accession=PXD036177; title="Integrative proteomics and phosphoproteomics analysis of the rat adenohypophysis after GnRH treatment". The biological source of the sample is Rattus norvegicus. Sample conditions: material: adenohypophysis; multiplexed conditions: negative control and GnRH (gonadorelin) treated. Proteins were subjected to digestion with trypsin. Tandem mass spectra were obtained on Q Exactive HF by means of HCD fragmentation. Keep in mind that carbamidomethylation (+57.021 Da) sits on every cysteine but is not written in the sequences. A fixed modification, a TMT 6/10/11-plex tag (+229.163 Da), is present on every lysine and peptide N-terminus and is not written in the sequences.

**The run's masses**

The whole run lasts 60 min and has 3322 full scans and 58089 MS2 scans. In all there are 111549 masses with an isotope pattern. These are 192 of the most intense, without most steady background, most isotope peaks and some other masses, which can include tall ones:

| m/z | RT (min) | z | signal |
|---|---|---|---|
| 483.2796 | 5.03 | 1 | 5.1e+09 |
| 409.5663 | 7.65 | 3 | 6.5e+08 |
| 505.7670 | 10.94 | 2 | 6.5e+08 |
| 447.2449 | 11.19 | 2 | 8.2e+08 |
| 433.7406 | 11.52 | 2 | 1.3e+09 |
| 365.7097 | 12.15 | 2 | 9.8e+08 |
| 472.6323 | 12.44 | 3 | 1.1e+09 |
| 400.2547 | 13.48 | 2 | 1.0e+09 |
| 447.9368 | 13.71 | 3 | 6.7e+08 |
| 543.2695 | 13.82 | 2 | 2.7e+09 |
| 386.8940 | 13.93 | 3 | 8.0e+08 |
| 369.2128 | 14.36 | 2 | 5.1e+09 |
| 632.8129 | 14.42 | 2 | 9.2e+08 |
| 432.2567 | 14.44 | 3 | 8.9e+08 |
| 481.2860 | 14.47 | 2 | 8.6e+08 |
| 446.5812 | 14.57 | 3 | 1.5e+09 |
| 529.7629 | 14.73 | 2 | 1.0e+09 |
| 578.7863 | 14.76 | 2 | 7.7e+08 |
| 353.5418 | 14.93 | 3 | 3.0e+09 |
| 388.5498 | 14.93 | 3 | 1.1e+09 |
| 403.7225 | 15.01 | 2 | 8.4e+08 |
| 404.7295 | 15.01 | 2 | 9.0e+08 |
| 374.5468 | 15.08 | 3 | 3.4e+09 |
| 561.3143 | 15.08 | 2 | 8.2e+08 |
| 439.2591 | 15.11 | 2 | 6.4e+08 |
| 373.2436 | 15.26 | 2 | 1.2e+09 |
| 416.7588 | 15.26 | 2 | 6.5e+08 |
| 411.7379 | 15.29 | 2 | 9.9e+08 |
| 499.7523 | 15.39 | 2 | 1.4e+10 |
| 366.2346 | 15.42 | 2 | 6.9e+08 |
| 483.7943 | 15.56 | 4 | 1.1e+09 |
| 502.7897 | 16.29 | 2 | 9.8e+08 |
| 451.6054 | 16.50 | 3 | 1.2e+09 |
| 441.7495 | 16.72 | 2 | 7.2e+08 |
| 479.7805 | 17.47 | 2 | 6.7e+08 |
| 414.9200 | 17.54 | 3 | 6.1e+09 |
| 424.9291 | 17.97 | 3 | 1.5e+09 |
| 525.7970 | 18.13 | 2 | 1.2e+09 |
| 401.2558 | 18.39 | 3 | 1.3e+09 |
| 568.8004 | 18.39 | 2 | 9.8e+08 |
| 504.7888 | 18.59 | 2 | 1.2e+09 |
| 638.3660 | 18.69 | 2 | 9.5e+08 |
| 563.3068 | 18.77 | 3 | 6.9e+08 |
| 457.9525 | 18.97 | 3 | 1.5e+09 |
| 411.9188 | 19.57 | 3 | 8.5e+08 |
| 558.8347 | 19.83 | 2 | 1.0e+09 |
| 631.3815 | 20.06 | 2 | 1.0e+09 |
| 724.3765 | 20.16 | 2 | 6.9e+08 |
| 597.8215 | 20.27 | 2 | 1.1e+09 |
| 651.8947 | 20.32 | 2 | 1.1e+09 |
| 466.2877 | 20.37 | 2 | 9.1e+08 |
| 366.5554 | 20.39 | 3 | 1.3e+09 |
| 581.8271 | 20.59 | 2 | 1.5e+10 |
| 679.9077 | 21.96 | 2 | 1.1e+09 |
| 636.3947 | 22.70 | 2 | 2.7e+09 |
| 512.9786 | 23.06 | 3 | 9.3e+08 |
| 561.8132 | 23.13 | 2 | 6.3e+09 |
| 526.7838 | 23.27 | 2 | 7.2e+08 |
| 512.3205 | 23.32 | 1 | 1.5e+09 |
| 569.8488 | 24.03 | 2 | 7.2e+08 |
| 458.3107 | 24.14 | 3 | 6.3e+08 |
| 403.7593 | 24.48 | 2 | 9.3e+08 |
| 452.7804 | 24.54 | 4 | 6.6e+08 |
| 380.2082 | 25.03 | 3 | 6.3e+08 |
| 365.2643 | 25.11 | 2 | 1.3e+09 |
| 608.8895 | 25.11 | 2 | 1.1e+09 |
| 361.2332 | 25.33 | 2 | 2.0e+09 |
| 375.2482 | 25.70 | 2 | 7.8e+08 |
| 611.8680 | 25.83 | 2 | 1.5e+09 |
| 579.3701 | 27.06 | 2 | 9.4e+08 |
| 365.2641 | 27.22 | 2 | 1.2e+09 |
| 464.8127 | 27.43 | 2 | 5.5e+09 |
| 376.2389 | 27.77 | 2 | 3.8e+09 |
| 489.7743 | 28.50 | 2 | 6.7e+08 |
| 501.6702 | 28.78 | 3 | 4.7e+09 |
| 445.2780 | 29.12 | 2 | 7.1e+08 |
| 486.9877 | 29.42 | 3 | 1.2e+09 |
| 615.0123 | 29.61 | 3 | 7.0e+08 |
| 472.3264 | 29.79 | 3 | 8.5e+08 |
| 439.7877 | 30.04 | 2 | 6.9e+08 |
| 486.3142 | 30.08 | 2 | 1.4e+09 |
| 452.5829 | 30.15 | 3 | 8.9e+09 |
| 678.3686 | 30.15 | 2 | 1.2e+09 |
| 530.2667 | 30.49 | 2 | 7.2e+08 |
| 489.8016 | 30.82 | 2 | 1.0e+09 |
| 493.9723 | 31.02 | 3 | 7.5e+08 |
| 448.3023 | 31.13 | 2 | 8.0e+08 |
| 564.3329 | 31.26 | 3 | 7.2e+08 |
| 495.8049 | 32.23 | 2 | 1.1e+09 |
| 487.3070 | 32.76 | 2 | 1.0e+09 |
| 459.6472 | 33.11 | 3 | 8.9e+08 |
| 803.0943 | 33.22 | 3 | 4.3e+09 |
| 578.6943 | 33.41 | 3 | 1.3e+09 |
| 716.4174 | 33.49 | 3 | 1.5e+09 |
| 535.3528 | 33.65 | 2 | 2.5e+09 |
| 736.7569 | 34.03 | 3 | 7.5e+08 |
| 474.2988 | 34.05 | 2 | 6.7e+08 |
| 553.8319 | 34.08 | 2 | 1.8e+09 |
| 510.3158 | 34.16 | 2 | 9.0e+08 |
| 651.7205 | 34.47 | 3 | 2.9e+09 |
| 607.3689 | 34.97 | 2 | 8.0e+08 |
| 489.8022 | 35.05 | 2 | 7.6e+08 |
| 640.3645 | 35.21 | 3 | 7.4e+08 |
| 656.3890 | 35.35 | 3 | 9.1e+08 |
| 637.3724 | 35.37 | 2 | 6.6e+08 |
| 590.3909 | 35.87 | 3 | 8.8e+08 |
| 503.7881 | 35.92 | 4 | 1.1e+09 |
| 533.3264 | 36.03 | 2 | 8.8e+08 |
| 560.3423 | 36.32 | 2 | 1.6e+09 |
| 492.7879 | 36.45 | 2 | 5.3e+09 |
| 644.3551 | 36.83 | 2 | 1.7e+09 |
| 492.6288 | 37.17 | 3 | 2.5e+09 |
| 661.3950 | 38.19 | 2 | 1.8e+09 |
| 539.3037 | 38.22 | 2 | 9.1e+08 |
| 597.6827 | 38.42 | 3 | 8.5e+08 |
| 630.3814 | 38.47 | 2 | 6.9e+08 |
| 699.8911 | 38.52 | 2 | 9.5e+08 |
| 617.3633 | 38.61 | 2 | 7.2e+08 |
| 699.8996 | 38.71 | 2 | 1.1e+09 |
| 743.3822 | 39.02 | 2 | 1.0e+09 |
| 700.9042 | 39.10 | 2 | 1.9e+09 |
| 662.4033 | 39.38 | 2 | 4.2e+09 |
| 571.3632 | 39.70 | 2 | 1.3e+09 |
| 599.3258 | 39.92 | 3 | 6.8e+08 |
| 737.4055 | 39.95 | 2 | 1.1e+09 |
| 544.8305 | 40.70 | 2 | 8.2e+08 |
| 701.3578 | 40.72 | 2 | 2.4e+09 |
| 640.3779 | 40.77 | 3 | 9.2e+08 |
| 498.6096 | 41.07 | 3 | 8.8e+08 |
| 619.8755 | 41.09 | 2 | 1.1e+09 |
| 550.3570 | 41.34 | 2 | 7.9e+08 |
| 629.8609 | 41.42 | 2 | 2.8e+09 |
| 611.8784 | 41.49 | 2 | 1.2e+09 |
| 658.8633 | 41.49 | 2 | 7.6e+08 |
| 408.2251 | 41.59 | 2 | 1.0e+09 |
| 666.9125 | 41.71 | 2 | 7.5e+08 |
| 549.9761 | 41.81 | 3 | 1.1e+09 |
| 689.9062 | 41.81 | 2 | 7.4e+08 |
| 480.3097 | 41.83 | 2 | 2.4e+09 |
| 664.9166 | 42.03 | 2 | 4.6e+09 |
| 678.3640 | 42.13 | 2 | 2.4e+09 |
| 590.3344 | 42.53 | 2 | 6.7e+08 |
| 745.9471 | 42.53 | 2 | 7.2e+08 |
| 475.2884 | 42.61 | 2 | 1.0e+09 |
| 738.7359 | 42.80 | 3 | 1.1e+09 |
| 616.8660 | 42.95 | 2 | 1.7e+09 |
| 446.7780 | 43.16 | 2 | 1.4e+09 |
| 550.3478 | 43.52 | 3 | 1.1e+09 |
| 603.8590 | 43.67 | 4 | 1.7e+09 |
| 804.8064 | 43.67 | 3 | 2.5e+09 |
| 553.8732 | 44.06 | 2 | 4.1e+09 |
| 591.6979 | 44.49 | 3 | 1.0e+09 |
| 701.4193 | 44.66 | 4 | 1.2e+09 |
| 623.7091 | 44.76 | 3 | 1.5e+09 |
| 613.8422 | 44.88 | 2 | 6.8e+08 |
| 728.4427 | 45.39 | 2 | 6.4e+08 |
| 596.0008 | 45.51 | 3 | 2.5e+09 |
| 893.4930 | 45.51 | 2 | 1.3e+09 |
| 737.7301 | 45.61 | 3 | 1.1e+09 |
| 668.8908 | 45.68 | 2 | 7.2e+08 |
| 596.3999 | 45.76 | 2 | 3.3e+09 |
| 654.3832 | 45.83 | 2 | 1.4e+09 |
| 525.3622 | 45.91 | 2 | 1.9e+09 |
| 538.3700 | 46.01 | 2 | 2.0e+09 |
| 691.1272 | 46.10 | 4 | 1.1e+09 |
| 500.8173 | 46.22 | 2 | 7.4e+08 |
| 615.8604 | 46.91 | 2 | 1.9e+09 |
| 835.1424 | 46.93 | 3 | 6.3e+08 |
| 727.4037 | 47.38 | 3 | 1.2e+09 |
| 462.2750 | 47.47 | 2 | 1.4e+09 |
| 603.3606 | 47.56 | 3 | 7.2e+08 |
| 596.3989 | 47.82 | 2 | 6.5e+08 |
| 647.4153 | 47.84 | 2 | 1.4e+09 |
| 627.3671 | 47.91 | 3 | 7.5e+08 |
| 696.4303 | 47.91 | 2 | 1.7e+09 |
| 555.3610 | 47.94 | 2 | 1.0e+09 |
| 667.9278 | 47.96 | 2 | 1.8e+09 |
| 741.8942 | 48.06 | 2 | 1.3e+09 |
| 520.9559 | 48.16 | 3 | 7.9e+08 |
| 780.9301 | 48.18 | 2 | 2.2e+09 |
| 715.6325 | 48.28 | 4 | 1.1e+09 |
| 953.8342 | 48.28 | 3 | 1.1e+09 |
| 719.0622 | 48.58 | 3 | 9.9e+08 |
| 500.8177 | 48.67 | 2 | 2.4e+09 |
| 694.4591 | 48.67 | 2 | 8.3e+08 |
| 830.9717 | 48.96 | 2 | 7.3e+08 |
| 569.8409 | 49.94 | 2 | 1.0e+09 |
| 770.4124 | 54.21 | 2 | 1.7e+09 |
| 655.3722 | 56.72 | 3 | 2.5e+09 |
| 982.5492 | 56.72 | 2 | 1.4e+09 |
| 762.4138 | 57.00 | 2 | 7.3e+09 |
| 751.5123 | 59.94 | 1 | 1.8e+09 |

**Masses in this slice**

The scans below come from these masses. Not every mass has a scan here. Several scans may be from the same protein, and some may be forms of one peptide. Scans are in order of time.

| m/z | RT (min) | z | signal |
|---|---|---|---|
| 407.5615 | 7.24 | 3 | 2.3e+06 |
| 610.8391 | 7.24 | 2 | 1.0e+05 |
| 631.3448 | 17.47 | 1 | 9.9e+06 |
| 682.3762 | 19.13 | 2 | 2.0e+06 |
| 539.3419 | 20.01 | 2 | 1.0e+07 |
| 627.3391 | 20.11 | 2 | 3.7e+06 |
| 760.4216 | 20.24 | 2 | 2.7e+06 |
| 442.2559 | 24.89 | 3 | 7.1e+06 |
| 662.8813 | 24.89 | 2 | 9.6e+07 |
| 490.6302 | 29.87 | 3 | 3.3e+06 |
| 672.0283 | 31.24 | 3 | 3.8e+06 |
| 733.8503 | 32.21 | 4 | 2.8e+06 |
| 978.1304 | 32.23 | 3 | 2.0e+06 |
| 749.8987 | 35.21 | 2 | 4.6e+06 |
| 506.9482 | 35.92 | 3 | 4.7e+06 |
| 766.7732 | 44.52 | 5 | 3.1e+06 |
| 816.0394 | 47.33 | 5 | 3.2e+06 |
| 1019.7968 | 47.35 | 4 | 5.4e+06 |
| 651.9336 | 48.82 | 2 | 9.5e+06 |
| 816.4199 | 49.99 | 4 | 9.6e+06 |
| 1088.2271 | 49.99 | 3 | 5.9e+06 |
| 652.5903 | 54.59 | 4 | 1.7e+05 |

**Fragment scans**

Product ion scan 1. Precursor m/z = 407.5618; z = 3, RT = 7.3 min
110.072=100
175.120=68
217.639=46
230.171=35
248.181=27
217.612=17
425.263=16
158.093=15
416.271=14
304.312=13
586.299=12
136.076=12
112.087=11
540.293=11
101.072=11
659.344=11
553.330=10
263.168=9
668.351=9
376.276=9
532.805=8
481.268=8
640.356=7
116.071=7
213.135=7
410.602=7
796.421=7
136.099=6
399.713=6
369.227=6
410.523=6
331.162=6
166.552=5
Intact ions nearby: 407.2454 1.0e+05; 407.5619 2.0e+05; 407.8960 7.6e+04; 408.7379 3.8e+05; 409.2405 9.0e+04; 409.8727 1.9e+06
Fragment assignments: imm H at 110.072, y1 at 175.120, whole tag at 230.171, y3 at 425.263, y1-NH3 at 158.093, b2 at 416.271, imm R-NH3 at 112.087, y4 at 540.293, imm Q at 101.072, b3 at 553.330, y5 at 668.351, y3++ at 213.135, b5 at 796.421
Suggested sequence: VSHQDHLR (98%)
From: Protein PAT1 homolog 1 (Patl1, B5DF93)

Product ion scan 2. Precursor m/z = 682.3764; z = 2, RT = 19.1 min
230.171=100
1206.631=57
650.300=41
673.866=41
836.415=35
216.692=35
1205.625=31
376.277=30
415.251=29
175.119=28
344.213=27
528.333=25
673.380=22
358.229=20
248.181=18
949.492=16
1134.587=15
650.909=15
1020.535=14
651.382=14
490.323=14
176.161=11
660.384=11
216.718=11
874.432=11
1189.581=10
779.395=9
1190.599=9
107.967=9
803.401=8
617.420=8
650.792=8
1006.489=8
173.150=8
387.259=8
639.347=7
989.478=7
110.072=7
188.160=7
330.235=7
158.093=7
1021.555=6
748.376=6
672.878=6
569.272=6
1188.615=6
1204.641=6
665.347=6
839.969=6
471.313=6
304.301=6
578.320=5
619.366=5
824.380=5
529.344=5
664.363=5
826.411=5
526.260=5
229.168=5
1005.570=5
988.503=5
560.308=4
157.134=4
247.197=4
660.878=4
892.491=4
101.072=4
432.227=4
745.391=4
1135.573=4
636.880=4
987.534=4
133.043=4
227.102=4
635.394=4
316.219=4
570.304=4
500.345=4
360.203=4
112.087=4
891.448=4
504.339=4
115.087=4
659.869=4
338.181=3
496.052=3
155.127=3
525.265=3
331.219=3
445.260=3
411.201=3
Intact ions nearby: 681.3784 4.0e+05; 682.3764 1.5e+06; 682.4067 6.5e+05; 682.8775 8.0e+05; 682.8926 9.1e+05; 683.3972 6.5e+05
Fragment assignments: whole tag at 230.171, p-NH3++ at 673.866, y5 at 836.415, y1 at 376.277, b2 at 415.251, b1 at 344.213, b3 at 528.333, p-H2O++ at 673.380, y6 at 949.492, y7 at 1020.535, y2 at 490.323, b6 at 874.432, y4 at 779.395, a2 at 387.259, y3 at 619.366, b5 at 745.391, imm C(cam) at 133.043, a1 at 316.219, a3 at 500.345
Suggested sequence: NALGCENK (99%)
From: G patch domain-containing protein 11 (Gpatch11, F1LV52)

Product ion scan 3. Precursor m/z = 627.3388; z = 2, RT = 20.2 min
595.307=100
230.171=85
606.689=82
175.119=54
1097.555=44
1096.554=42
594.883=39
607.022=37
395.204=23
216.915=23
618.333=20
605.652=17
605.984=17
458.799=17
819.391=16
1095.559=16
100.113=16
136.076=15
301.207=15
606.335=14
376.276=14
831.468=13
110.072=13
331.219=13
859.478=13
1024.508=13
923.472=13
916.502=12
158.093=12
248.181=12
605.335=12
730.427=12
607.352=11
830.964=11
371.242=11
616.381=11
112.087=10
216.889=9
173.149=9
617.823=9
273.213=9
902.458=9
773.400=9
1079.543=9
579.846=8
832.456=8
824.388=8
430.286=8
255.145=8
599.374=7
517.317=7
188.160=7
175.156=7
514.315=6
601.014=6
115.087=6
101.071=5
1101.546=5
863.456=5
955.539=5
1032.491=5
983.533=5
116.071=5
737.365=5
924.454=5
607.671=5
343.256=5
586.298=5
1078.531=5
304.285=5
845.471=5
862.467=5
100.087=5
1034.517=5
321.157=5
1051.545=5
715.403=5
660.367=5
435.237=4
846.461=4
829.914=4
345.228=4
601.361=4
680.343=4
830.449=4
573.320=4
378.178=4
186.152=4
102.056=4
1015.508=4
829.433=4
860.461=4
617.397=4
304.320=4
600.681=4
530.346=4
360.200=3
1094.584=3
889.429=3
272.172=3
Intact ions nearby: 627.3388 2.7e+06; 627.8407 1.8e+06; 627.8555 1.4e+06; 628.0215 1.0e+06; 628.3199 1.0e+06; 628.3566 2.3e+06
Fragment assignments: whole tag at 230.171, y1 at 175.119, y3 at 395.204, p-H2O++ at 618.333, imm Y at 136.076, b1 at 331.219, b6 at 859.478, y8 at 923.472, b7 at 916.502, y1-NH3 at 158.093, b5 at 730.427, b4 at 616.381, imm R-NH3 at 112.087, b8 at 1079.543, y7 at 824.388, b2 at 430.286, b3 at 517.317, y6 at 737.365, y2-NH3 at 321.157, y3-NH3 at 378.178, imm E at 102.056
Suggested sequence: TVSVNEGYR (99%)
From: Myotubularin-related protein 12 (Mtmr12, Q5FVM6)

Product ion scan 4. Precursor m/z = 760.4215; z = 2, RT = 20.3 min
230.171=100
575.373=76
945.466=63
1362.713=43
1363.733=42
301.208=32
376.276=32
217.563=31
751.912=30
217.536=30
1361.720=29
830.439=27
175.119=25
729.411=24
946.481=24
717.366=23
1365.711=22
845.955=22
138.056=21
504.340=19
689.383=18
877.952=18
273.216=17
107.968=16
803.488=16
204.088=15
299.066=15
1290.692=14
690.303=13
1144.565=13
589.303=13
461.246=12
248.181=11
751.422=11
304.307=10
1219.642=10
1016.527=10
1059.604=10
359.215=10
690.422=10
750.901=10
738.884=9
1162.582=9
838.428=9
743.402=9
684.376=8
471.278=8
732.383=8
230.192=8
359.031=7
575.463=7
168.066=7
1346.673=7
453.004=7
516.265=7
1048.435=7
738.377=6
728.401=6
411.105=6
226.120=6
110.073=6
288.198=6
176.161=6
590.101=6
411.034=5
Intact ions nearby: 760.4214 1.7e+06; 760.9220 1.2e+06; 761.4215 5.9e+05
Fragment assignments: whole tag at 230.171, y3 at 575.373, b6 at 945.466, b1 at 301.208, y1 at 376.276, p-NH3++ at 751.912, b5 at 830.439, b4 at 717.366, y2 at 504.340, a1 at 273.216, y5 at 803.488, b8 at 1144.565, b3 at 589.303, b2 at 461.246, p-H2O++ at 751.422, y8 at 1219.642, y7 at 1059.604
Suggested sequence: ACQQLDAQK (99%)
From: G patch domain-containing protein 11 (Gpatch11, F1LV52)

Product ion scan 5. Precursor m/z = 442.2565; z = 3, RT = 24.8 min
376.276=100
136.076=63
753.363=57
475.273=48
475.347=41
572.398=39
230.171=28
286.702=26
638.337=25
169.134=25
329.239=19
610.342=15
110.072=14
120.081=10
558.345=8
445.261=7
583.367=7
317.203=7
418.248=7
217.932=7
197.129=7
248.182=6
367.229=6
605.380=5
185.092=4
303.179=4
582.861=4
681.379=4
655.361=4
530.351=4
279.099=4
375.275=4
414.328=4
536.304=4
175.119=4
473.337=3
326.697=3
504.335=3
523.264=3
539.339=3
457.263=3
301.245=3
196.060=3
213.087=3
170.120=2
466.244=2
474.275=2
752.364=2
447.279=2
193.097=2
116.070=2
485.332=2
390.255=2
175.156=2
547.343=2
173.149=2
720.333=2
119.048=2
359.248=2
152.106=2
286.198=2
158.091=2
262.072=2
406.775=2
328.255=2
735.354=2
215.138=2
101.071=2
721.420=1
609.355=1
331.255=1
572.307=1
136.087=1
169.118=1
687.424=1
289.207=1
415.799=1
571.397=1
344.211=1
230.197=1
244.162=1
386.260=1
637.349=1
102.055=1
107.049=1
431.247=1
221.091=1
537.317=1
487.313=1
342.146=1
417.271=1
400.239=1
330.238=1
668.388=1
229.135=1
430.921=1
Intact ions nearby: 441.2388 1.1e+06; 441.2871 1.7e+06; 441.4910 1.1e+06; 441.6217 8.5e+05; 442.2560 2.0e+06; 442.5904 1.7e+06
Fragment assignments: y1 at 376.276, imm Y at 136.076, b5 at 753.363, b3 at 475.273, y2 at 475.347, y3 at 572.398, whole tag at 230.171, y3++ at 286.702, b4 at 638.337, internal-PV-CO at 169.134, a4 at 610.342, b1 at 317.203, b2 at 418.248, internal-PV at 197.129, internal-DP-CO at 185.092, internal-YD at 279.099, b3-H2O at 457.263, internal-DP at 213.087, a3 at 447.279, internal-GY-CO at 193.097, a2 at 390.255, y1-NH3 at 359.248, b5-H2O at 735.354, y4 at 687.424, a1 at 289.207, internal-GY at 221.091, b2-H2O at 400.239
Suggested sequence: STGYDPVK (99%)
From: SUMO-activating enzyme subunit 2 (Uba2, B1WC32)

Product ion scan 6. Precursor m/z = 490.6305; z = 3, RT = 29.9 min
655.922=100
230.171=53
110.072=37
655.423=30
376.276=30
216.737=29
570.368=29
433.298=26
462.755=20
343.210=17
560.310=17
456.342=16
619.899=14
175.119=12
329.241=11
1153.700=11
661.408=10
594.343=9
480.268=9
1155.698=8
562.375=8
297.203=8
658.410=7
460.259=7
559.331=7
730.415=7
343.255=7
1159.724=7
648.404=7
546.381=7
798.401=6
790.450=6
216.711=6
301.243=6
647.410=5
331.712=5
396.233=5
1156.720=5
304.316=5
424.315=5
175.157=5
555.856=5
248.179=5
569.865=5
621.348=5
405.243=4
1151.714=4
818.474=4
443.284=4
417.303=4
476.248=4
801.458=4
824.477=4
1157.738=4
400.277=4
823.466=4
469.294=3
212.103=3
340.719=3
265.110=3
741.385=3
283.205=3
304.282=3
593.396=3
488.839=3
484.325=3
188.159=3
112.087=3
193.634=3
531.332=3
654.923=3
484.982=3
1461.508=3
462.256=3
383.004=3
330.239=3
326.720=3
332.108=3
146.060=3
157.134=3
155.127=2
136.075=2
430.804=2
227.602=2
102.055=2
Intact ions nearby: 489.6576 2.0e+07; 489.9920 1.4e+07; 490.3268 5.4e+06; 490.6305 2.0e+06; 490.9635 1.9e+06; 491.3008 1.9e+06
Fragment assignments: whole tag at 230.171, imm H at 110.072, y1 at 376.276, y2 at 433.298, b6++ at 462.755, b2 at 456.342, y4 at 661.408, b3++ at 297.203, b1 at 343.255, y3 at 546.381, y5 at 790.450, b4-H2O++ at 331.712, b5-H2O++ at 396.233, b5++ at 405.243, b4++ at 340.719, b3 at 593.396, internal-SED at 332.108, imm E at 102.055
Suggested sequence: ILHSEDLGK (99%)
From: SUMO-activating enzyme subunit 2 (Uba2, B1WC32)

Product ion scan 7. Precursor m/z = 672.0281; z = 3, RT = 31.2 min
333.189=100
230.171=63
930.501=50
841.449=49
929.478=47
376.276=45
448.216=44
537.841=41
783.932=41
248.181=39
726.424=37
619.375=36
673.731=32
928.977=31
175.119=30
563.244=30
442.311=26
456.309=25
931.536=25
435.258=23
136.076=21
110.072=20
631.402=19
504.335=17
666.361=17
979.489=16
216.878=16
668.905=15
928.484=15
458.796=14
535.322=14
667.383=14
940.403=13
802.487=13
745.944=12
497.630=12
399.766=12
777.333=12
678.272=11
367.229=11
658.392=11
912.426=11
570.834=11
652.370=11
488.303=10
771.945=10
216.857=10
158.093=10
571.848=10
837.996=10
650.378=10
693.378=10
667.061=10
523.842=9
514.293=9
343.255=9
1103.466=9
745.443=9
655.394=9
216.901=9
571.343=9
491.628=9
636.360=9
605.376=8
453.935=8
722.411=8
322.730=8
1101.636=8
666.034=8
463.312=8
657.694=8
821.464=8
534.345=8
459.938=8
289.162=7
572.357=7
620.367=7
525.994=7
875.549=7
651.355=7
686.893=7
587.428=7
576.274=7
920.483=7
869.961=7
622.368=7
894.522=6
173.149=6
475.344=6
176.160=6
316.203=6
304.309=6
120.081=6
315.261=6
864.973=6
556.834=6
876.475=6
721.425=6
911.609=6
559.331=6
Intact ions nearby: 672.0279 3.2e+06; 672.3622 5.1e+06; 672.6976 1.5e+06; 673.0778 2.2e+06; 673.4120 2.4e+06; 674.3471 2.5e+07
Fragment assignments: y3 at 333.189, whole tag at 230.171, b11++ at 841.449, y4 at 448.216, b6++ at 537.841, b10++ at 783.932, b9++ at 726.424, b7++ at 619.375, y1 at 175.119, y5 at 563.244, b5++ at 456.309, imm Y at 136.076, b8++ at 668.905, y8 at 940.403, b4++ at 399.766, y7 at 777.333, y6 at 678.272, y1-NH3 at 158.093, y9 at 1103.466, b2++ at 322.730, b1 at 587.428, b13++ at 920.483, b12++ at 869.961, b5 at 911.609
Suggested sequence: KGPGLYYVDDN[Deamidated]GTR (99%)
From: Proteasome subunit beta type-8 (Psmb8, P28064)

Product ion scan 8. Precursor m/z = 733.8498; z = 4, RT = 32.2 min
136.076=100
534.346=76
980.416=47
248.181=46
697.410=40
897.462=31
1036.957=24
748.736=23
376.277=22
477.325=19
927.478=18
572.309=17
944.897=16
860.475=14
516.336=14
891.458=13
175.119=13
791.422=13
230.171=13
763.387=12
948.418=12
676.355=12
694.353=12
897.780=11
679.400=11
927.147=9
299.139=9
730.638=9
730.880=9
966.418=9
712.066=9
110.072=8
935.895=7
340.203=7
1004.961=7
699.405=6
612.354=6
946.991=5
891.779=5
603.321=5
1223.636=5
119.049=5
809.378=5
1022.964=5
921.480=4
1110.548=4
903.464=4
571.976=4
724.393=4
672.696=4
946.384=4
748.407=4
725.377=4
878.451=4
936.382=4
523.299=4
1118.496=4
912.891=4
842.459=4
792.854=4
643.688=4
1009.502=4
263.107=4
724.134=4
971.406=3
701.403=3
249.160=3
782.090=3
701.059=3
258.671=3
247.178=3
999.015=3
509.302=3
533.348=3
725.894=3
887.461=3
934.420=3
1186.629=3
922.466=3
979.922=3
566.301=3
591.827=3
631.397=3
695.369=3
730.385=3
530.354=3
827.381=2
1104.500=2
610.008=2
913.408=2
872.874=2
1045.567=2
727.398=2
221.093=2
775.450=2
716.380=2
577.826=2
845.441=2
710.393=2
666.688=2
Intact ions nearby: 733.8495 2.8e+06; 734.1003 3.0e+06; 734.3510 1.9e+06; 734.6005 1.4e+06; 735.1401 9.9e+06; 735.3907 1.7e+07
Fragment assignments: imm Y at 136.076, y3 at 534.346, b16++ at 980.416, y4 at 697.410, b17++ at 1036.957, y1 at 376.277, y2 at 477.325, b15++ at 944.897, y5 at 860.475, y3-H2O at 516.336, whole tag at 230.171, b5 at 763.387, b4 at 676.355, y4-H2O at 679.400, imm H at 110.072, b15-H2O++ at 935.895, y4-H2O++ at 340.203, b4-CH4SO at 612.354, b15-NH3++ at 936.382, b18++ at 1118.496, y5-H2O at 842.459, b12++ at 792.854, b16-H2O++ at 971.406, y3-H2O++ at 258.671, b13++ at 872.874, internal-YG at 221.093
Suggested sequence: M[Oxidation]LADSPPQDHSCCSGALYYGTK (99%)
From: Inter-alpha-trypsin inhibitor heavy chain 2 (Itih2, A0A8I5ZVC4)

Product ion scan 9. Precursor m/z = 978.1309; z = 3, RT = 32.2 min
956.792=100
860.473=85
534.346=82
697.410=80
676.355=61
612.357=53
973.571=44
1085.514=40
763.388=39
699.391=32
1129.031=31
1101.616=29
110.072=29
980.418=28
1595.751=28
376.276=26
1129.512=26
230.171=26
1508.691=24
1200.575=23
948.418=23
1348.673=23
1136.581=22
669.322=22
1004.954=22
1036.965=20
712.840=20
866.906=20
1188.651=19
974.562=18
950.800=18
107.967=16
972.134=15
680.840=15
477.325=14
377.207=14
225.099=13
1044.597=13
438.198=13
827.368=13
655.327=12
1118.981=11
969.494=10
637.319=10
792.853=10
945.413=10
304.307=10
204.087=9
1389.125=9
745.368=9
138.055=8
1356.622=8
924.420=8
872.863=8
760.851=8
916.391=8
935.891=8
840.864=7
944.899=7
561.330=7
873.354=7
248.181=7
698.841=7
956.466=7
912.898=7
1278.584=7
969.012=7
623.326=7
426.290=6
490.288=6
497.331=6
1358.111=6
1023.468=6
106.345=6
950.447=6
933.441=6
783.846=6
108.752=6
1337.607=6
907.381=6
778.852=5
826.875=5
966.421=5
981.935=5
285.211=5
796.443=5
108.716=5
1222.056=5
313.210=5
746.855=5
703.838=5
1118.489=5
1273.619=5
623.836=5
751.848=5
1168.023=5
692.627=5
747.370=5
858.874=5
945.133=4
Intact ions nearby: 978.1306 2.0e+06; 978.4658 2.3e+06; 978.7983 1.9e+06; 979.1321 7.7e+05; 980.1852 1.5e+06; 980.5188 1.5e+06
Same neutral mass as scan 8, at another charge and at about the same time. Recurring here: scan 8's b16++, b17++, b18++, y1, y2, y3, y4 and y5.
Fragment assignments: p-CH4SO+++ at 956.792, y5 at 860.473, y3 at 534.346, y4 at 697.410, b4 at 676.355, b4-CH4SO at 612.357, y6 at 973.571, y17++ at 1085.514, b5 at 763.388, b5-CH4SO at 699.391, y18++ at 1129.031, y8 at 1101.616, imm H at 110.072, b16++ at 980.418, y12 at 1595.751, y1 at 376.276, whole tag at 230.171, y11 at 1508.691, b9 at 1200.575, y10 at 1348.673, b9-CH4SO at 1136.581, b10++ at 669.322, b17++ at 1036.965, b11++ at 712.840, y13++ at 866.906, y9 at 1188.651, p-H2O+++ at 972.134, y2 at 477.325, b1 at 377.207, internal-HS at 225.099, y7 at 1044.597, internal-PPQD at 438.198, b18++ M+1 at 1118.981, b12++ at 792.853, b5-H2O at 745.368, y14++ at 924.420, b13++ at 872.863, b14++ at 916.391, b15-H2O++ at 935.891, b15++ at 944.899, b3 at 561.330, y21++ at 1278.584, b2-CH4SO at 426.290, b2 at 490.288, b3-CH4SO at 497.331, b12-H2O++ at 783.846, b14-H2O++ at 907.381, b6-CH4SO at 796.443, y20++ at 1222.056, b11-H2O++ at 703.838, b18++ at 1118.489
Suggested sequence: M[Oxidation]LADSPPQDHSCCSGALYYGTK (99%)
From: Inter-alpha-trypsin inhibitor heavy chain 2 (Itih2, A0A8I5ZVC4)

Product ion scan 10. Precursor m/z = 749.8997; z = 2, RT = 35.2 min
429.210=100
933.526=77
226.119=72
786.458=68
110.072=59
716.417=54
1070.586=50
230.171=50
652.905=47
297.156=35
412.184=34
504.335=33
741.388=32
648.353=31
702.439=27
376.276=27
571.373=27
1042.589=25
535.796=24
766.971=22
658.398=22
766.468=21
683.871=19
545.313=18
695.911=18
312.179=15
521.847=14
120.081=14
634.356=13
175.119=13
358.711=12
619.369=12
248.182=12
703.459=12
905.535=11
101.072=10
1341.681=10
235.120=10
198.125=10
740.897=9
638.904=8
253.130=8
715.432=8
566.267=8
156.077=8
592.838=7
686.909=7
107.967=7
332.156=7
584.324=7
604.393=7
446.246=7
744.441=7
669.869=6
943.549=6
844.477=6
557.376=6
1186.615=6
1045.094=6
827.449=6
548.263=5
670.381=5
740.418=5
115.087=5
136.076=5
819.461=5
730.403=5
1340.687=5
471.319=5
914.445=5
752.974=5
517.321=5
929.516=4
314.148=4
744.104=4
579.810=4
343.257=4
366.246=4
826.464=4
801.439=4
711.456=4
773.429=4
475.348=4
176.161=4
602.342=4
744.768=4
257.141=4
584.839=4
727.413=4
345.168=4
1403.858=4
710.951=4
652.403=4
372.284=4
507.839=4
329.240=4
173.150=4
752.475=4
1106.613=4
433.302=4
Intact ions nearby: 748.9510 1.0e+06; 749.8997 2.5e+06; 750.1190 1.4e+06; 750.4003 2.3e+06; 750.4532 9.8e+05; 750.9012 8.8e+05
Fragment assignments: y4 at 429.210, b6 at 933.526, b5 at 786.458, imm H at 110.072, b7 at 1070.586, whole tag at 230.171, internal-PQA at 297.156, y4-NH3 at 412.184, p-NH3++ at 741.388, b9++ at 648.353, a7 at 1042.589, b7++ at 535.796, b4 at 658.398, b10++ at 683.871, b3 at 545.313, imm F at 120.081, a6 at 905.535, imm Q at 101.072, p-H2O++ at 740.897, y5 at 566.267, y3 at 332.156, b8++ at 584.324, b2 at 446.246, a3 at 517.321, y3-H2O at 314.148
Suggested sequence: ESVLQFHPQAN (99%)
From: SUMO-activating enzyme subunit 2 (Uba2, B1WC32)

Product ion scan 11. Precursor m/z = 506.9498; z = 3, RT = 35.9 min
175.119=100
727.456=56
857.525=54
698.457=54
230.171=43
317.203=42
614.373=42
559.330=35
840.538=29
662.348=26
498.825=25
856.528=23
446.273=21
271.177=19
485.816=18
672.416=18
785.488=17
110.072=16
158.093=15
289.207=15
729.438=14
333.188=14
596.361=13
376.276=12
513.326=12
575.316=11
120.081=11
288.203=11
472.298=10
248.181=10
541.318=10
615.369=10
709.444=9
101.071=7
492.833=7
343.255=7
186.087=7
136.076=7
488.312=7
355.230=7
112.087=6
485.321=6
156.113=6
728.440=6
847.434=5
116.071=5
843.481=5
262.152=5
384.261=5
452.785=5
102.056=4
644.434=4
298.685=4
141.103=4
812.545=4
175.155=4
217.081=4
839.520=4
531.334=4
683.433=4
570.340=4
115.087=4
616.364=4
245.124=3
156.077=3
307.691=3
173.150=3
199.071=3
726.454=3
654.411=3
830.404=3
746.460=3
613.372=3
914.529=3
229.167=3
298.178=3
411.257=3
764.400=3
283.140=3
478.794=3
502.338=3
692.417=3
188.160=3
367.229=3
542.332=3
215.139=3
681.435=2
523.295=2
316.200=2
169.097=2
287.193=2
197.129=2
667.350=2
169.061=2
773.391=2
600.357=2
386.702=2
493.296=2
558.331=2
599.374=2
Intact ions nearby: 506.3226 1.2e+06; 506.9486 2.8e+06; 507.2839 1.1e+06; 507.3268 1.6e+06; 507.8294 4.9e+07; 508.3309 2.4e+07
Fragment assignments: y1 at 175.119, whole tag at 230.171, b3 at 559.330, y6 at 662.348, y4 at 446.273, b4 at 672.416, y1-NH3 at 158.093, b5 at 729.438, y3 at 333.188, y5 at 575.316, b2 at 472.298, b3-H2O at 541.318, imm Q at 101.071, b1 at 343.255, imm R-NH3 at 112.087, y8 at 847.434, y2 at 262.152, imm E at 102.056, a3 at 531.334, y2-NH3 at 245.124, y8-NH3 at 830.404, y7-H2O++ at 386.702
Suggested sequence: LESLGQSELASR (99%)
From: SPG21 abhydrolase domain containing, maspardin (Spg21, A0A0G2JW14)

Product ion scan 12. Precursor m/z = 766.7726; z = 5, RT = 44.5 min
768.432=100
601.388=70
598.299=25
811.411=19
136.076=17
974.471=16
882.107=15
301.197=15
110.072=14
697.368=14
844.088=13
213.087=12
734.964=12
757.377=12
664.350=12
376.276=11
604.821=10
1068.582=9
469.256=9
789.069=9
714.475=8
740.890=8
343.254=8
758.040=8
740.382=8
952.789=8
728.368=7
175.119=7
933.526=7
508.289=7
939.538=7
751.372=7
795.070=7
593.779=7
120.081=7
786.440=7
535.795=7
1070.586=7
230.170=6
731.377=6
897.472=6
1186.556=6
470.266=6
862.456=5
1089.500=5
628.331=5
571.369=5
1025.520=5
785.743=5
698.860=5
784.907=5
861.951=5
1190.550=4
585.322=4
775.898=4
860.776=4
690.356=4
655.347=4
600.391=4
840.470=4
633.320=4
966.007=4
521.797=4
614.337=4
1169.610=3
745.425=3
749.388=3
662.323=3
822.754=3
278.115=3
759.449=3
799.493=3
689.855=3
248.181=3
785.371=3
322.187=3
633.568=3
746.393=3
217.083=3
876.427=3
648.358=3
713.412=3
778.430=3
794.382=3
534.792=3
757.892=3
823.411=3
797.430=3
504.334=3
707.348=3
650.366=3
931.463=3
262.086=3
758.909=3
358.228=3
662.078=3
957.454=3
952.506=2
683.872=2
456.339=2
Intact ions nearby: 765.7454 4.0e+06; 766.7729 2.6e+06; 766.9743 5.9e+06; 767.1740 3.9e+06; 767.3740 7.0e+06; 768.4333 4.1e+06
Compared with scan 10, the neutral mass is about 2331.04 Da heavier. Recurring here: that scan's b6, b7, b7++, b9++ and b10++.
Fragment assignments: y4 at 598.299, y6 at 811.411, imm Y at 136.076, y7 at 974.471, b21+++ at 882.107, imm H at 110.072, y5 at 697.368, b20+++ at 844.088, internal-PD at 213.087, b18+++ at 757.377, y3 at 469.256, b11++ at 740.890, b23+++ at 952.789, b17+++ at 728.368, y1 at 175.119, b6 at 933.526, b19+++ at 795.070, y9++ at 593.779, imm F at 120.081, b7++ at 535.795, b7 at 1070.586, whole tag at 230.170, b14++ at 897.472, y9 at 1186.556, b13++ M+1 at 862.456, y8 at 1089.500, b16-H2O++ at 1025.520, b13++ at 861.951, b15++ at 966.007, internal-YN at 278.115, y2 at 322.187, b9++ at 648.358, y6-NH3 at 794.382, b12++ at 797.430, internal-M[Oxidation]N at 262.086, y7-NH3 at 957.454, b10++ at 683.872
Suggested sequence: ESVLQFHPQANIEAHHDSIM[Oxidation]NPDYNVEFFR (99%)
From: SUMO-activating enzyme subunit 2 (Uba2, B1WC32)

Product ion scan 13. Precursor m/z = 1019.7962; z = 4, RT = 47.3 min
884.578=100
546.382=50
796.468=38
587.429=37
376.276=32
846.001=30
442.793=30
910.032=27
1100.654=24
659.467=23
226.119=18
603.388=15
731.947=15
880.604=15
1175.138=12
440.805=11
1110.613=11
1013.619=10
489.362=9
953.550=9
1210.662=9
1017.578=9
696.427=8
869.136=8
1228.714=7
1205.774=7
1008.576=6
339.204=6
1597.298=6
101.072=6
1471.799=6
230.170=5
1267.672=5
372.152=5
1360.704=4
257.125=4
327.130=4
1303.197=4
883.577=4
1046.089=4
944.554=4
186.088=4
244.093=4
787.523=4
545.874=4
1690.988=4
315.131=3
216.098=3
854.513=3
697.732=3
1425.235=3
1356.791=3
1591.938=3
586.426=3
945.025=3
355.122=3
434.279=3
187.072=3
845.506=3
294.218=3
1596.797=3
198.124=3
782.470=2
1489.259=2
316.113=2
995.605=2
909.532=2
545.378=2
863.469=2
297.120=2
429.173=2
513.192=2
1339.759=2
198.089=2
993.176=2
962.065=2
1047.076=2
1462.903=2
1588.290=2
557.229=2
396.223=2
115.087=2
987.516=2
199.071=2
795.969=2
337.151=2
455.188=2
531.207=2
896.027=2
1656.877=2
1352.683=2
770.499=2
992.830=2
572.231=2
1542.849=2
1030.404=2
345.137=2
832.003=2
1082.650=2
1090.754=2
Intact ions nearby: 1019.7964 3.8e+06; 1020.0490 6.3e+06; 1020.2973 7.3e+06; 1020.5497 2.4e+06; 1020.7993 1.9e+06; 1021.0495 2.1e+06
Fragment assignments: y6 at 884.578, y3 at 546.382, b10++ at 796.468, b1 at 587.429, y1 at 376.276, b11++ at 846.001, y6++ at 442.793, b12++ at 910.032, y8 at 1100.654, y4 at 659.467, internal-PQ at 226.119, b7++ at 603.388, b9++ at 731.947, b4 at 880.604, b17++ at 1175.138, b4++ at 440.805, b16++ at 1110.613, y7 at 1013.619, y2 at 489.362, b13++ at 953.550, b14++ at 1017.578, b8++ at 696.427, y9 at 1228.714, b7 at 1205.774, b14-H2O++ at 1008.576, internal-PQL at 339.204, b25++ M+1 at 1597.298, imm Q at 101.072, y11 at 1471.799, whole tag at 230.170, b19++ at 1267.672, internal-DQQ at 372.152, b21++ at 1360.704, internal-QQ at 257.125, b20++ at 1303.197, b15++ at 1046.089, internal-QG at 186.088, internal-DQ at 244.093, y5 at 787.523, b6++ at 545.874, b11 at 1690.988, internal-QGE at 315.131, internal-QS at 216.098, b10 at 1591.938, y6-NH3++ at 434.279, internal-GE at 187.072, b1++ at 294.218, b25++ at 1596.797, internal-PQ-CO at 198.124, internal-GEE at 316.113, y7-H2O at 995.605, internal-QGE-H2O at 297.120, internal-NADQ at 429.173, internal-QS-H2O at 198.089, b25-NH3++ at 1588.290, internal-PQLG at 396.223, y13 at 1656.877, y5-NH3 at 770.499, y12 at 1542.849, y8-H2O at 1082.650
Suggested sequence: KPPVPLDWAEVQSQGEEANADQQSEPQLGLK (99%)
From: SUMO-activating enzyme subunit 2 (Uba2, B1WC32)

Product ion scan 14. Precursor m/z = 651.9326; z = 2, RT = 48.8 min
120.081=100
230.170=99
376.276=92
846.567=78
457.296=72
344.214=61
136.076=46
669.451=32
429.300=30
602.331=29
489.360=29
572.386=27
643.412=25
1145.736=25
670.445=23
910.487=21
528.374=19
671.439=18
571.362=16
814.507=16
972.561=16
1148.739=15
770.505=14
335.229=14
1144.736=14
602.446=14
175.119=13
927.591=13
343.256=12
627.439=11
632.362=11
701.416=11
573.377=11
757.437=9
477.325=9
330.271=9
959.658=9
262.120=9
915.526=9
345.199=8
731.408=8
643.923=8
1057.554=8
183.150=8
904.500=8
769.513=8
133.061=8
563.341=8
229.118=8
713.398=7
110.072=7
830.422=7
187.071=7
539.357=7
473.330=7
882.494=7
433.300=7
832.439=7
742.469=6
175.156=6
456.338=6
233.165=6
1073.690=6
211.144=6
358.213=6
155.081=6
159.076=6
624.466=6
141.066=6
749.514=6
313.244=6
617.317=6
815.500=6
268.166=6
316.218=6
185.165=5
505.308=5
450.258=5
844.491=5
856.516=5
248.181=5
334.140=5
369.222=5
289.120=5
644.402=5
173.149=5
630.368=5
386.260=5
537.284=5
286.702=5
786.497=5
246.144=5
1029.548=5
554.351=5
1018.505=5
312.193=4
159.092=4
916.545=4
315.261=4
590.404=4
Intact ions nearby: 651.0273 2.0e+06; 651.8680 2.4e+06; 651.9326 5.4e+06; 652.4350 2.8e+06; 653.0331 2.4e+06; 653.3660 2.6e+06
Fragment assignments: imm F at 120.081, whole tag at 230.170, y1 at 376.276, y5 at 846.567, b2 at 457.296, b1 at 344.214, a2 at 429.300, y2 at 489.360, p-NH3++ at 643.412, b5 at 814.507, y3 at 602.446, b6 at 927.591, b4 at 701.416, y6 at 959.658, internal-LPF at 358.213, y4 at 749.514, a1 at 316.218, b3 at 554.351
Suggested sequence: NLPFLIK (55%); else NIPFLLK (15%); else NLPFLLK (15%); else NLPFILK (15%)
Leucine and isoleucine cannot be told apart here.
From: Protein PAT1 homolog 1 (Patl1, B5DF93) (or a close relative)

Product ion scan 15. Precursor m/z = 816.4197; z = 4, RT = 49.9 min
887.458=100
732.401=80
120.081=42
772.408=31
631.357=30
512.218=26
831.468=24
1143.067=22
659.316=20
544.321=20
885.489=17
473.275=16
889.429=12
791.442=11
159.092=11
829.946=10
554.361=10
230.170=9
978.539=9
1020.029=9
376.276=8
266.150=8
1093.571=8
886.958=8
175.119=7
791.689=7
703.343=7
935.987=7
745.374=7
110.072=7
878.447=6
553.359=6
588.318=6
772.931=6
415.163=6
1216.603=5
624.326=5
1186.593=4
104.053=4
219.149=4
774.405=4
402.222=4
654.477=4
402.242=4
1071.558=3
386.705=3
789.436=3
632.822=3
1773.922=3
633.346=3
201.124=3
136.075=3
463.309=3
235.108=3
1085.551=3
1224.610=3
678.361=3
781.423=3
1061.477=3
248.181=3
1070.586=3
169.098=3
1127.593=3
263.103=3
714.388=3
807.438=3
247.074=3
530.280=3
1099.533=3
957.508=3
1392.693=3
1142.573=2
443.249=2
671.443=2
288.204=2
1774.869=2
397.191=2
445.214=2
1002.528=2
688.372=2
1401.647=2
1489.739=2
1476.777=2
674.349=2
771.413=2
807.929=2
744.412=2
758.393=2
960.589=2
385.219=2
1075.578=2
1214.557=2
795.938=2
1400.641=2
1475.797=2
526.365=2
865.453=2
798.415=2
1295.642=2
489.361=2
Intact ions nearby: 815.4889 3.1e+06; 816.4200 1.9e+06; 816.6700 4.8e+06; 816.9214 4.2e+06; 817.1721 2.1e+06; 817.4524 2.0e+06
Fragment assignments: b12++ at 887.458, y7 at 732.401, imm F at 120.081, b6 at 772.408, y6 at 631.357, internal-PPAMD at 512.218, y8 at 831.468, b17++ at 1143.067, b5 at 659.316, y5 at 544.321, b7 at 885.489, y4 at 473.275, imm W at 159.092, b11++ at 829.946, whole tag at 230.170, y9 at 978.539, b15++ at 1020.029, internal-PPA at 266.150, y10 at 1093.571, y1 at 175.119, internal-DKDD at 703.343, b13++ at 935.987, y14++ at 745.374, b12-H2O++ at 878.447, internal-DKD at 588.318, internal-PAMD at 415.163, b18++ at 1216.603, b9 at 1186.593, imm M at 104.053, internal-WDKD at 774.405, b2 at 402.222, y3 at 402.242, b8 at 1071.558, b12 at 1773.922, internal-VT at 201.124, internal-DF-CO at 235.108, b16++ at 1085.551, y11 at 1224.610, internal-PA at 169.098, internal-DF at 263.103, y7-H2O at 714.388, internal-MD at 247.074, b4 at 530.280, y13 at 1392.693, y2 at 288.204, internal-PPAM at 397.191, y14 at 1489.739, a6 at 744.412, y3-NH3 at 385.219, y12 at 1295.642
Suggested sequence: GDGAELIWDKDDPPAMDFVTSAANLR (99%)
From: SUMO-activating enzyme subunit 2 (Uba2, B1WC32)

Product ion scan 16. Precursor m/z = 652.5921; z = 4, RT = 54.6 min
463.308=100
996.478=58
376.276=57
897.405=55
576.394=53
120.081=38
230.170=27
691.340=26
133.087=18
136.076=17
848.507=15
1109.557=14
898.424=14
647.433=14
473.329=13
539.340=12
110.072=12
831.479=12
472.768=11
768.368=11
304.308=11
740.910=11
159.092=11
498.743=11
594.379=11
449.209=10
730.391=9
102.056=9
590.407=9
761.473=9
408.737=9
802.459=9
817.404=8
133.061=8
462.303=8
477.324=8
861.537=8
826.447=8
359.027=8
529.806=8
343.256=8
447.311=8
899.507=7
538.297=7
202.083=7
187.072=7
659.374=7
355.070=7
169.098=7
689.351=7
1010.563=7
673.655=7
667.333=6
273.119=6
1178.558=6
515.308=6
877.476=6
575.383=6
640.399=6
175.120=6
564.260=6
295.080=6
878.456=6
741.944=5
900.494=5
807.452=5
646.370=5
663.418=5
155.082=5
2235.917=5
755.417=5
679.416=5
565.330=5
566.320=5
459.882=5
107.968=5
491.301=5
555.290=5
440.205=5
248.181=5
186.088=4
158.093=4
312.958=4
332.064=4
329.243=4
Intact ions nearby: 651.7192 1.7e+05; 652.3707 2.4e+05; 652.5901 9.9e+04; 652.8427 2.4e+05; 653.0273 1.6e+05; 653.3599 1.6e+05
Fragment assignments: no assignments
Suggested sequence: not identified

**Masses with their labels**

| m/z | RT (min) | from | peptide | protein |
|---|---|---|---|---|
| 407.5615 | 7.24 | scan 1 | VSHQDHLR | Patl1 |
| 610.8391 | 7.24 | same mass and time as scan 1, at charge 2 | VSHQDHLR | Patl1 |
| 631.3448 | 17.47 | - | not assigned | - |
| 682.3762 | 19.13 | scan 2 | NALGCENK | Gpatch11 |
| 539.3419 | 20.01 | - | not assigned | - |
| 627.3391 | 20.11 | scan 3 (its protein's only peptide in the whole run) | TVSVNEGYR | Mtmr12 (rests on one peptide) |
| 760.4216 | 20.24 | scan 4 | ACQQLDAQK | Gpatch11 |
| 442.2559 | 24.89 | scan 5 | STGYDPVK | Uba2 |
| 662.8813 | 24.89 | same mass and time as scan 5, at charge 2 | STGYDPVK | Uba2 |
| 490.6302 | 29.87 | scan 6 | ILHSEDLGK | Uba2 |
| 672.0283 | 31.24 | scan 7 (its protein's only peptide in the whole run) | KGPGLYYVDDN[Deamidated]GTR | Psmb8 (rests on one peptide) |
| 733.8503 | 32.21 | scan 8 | M[Oxidation]LADSPPQDHSCCSGALYYGTK | Itih2 |
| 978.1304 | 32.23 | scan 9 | M[Oxidation]LADSPPQDHSCCSGALYYGTK | Itih2 |
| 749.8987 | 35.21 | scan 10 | ESVLQFHPQAN | Uba2 |
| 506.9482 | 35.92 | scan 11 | LESLGQSELASR | Spg21 |
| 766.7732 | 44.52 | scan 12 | ESVLQFHPQANIEAHHDSIM[Oxidation]NPDYNVEFFR | Uba2 |
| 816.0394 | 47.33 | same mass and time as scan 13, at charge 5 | KPPVPLDWAEVQSQGEEANADQQSEPQLGLK | Uba2 |
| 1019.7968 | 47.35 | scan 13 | KPPVPLDWAEVQSQGEEANADQQSEPQLGLK | Uba2 |
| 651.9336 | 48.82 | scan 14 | NLPFLIK (I or L uncertain) | Patl1 (or a close relative) |
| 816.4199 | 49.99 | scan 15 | GDGAELIWDKDDPPAMDFVTSAANLR | Uba2 |
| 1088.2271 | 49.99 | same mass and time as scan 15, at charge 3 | GDGAELIWDKDDPPAMDFVTSAANLR | Uba2 |
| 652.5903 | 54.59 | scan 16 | not assigned | - |

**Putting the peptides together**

- Scans 1 and 14: 2 peptides of Protein PAT1 homolog 1 (Patl1, B5DF93). These scans cover residues 390-397 and 619-625 of its 770 residues. 1 of the peptides could also come from a close relative.
- Scans 2 and 4: 2 peptides of G patch domain-containing protein 11 (Gpatch11, F1LV52). These scans cover residues 69-76 and 172-180 of its 264 residues.
- Scans 5, 6, 10, 12, 13 and 15: 6 peptides of SUMO-activating enzyme subunit 2 (Uba2, B1WC32). These scans cover residues 78-107, 246-253, 277-307, 336-361 and 531-539 of its 639 residues.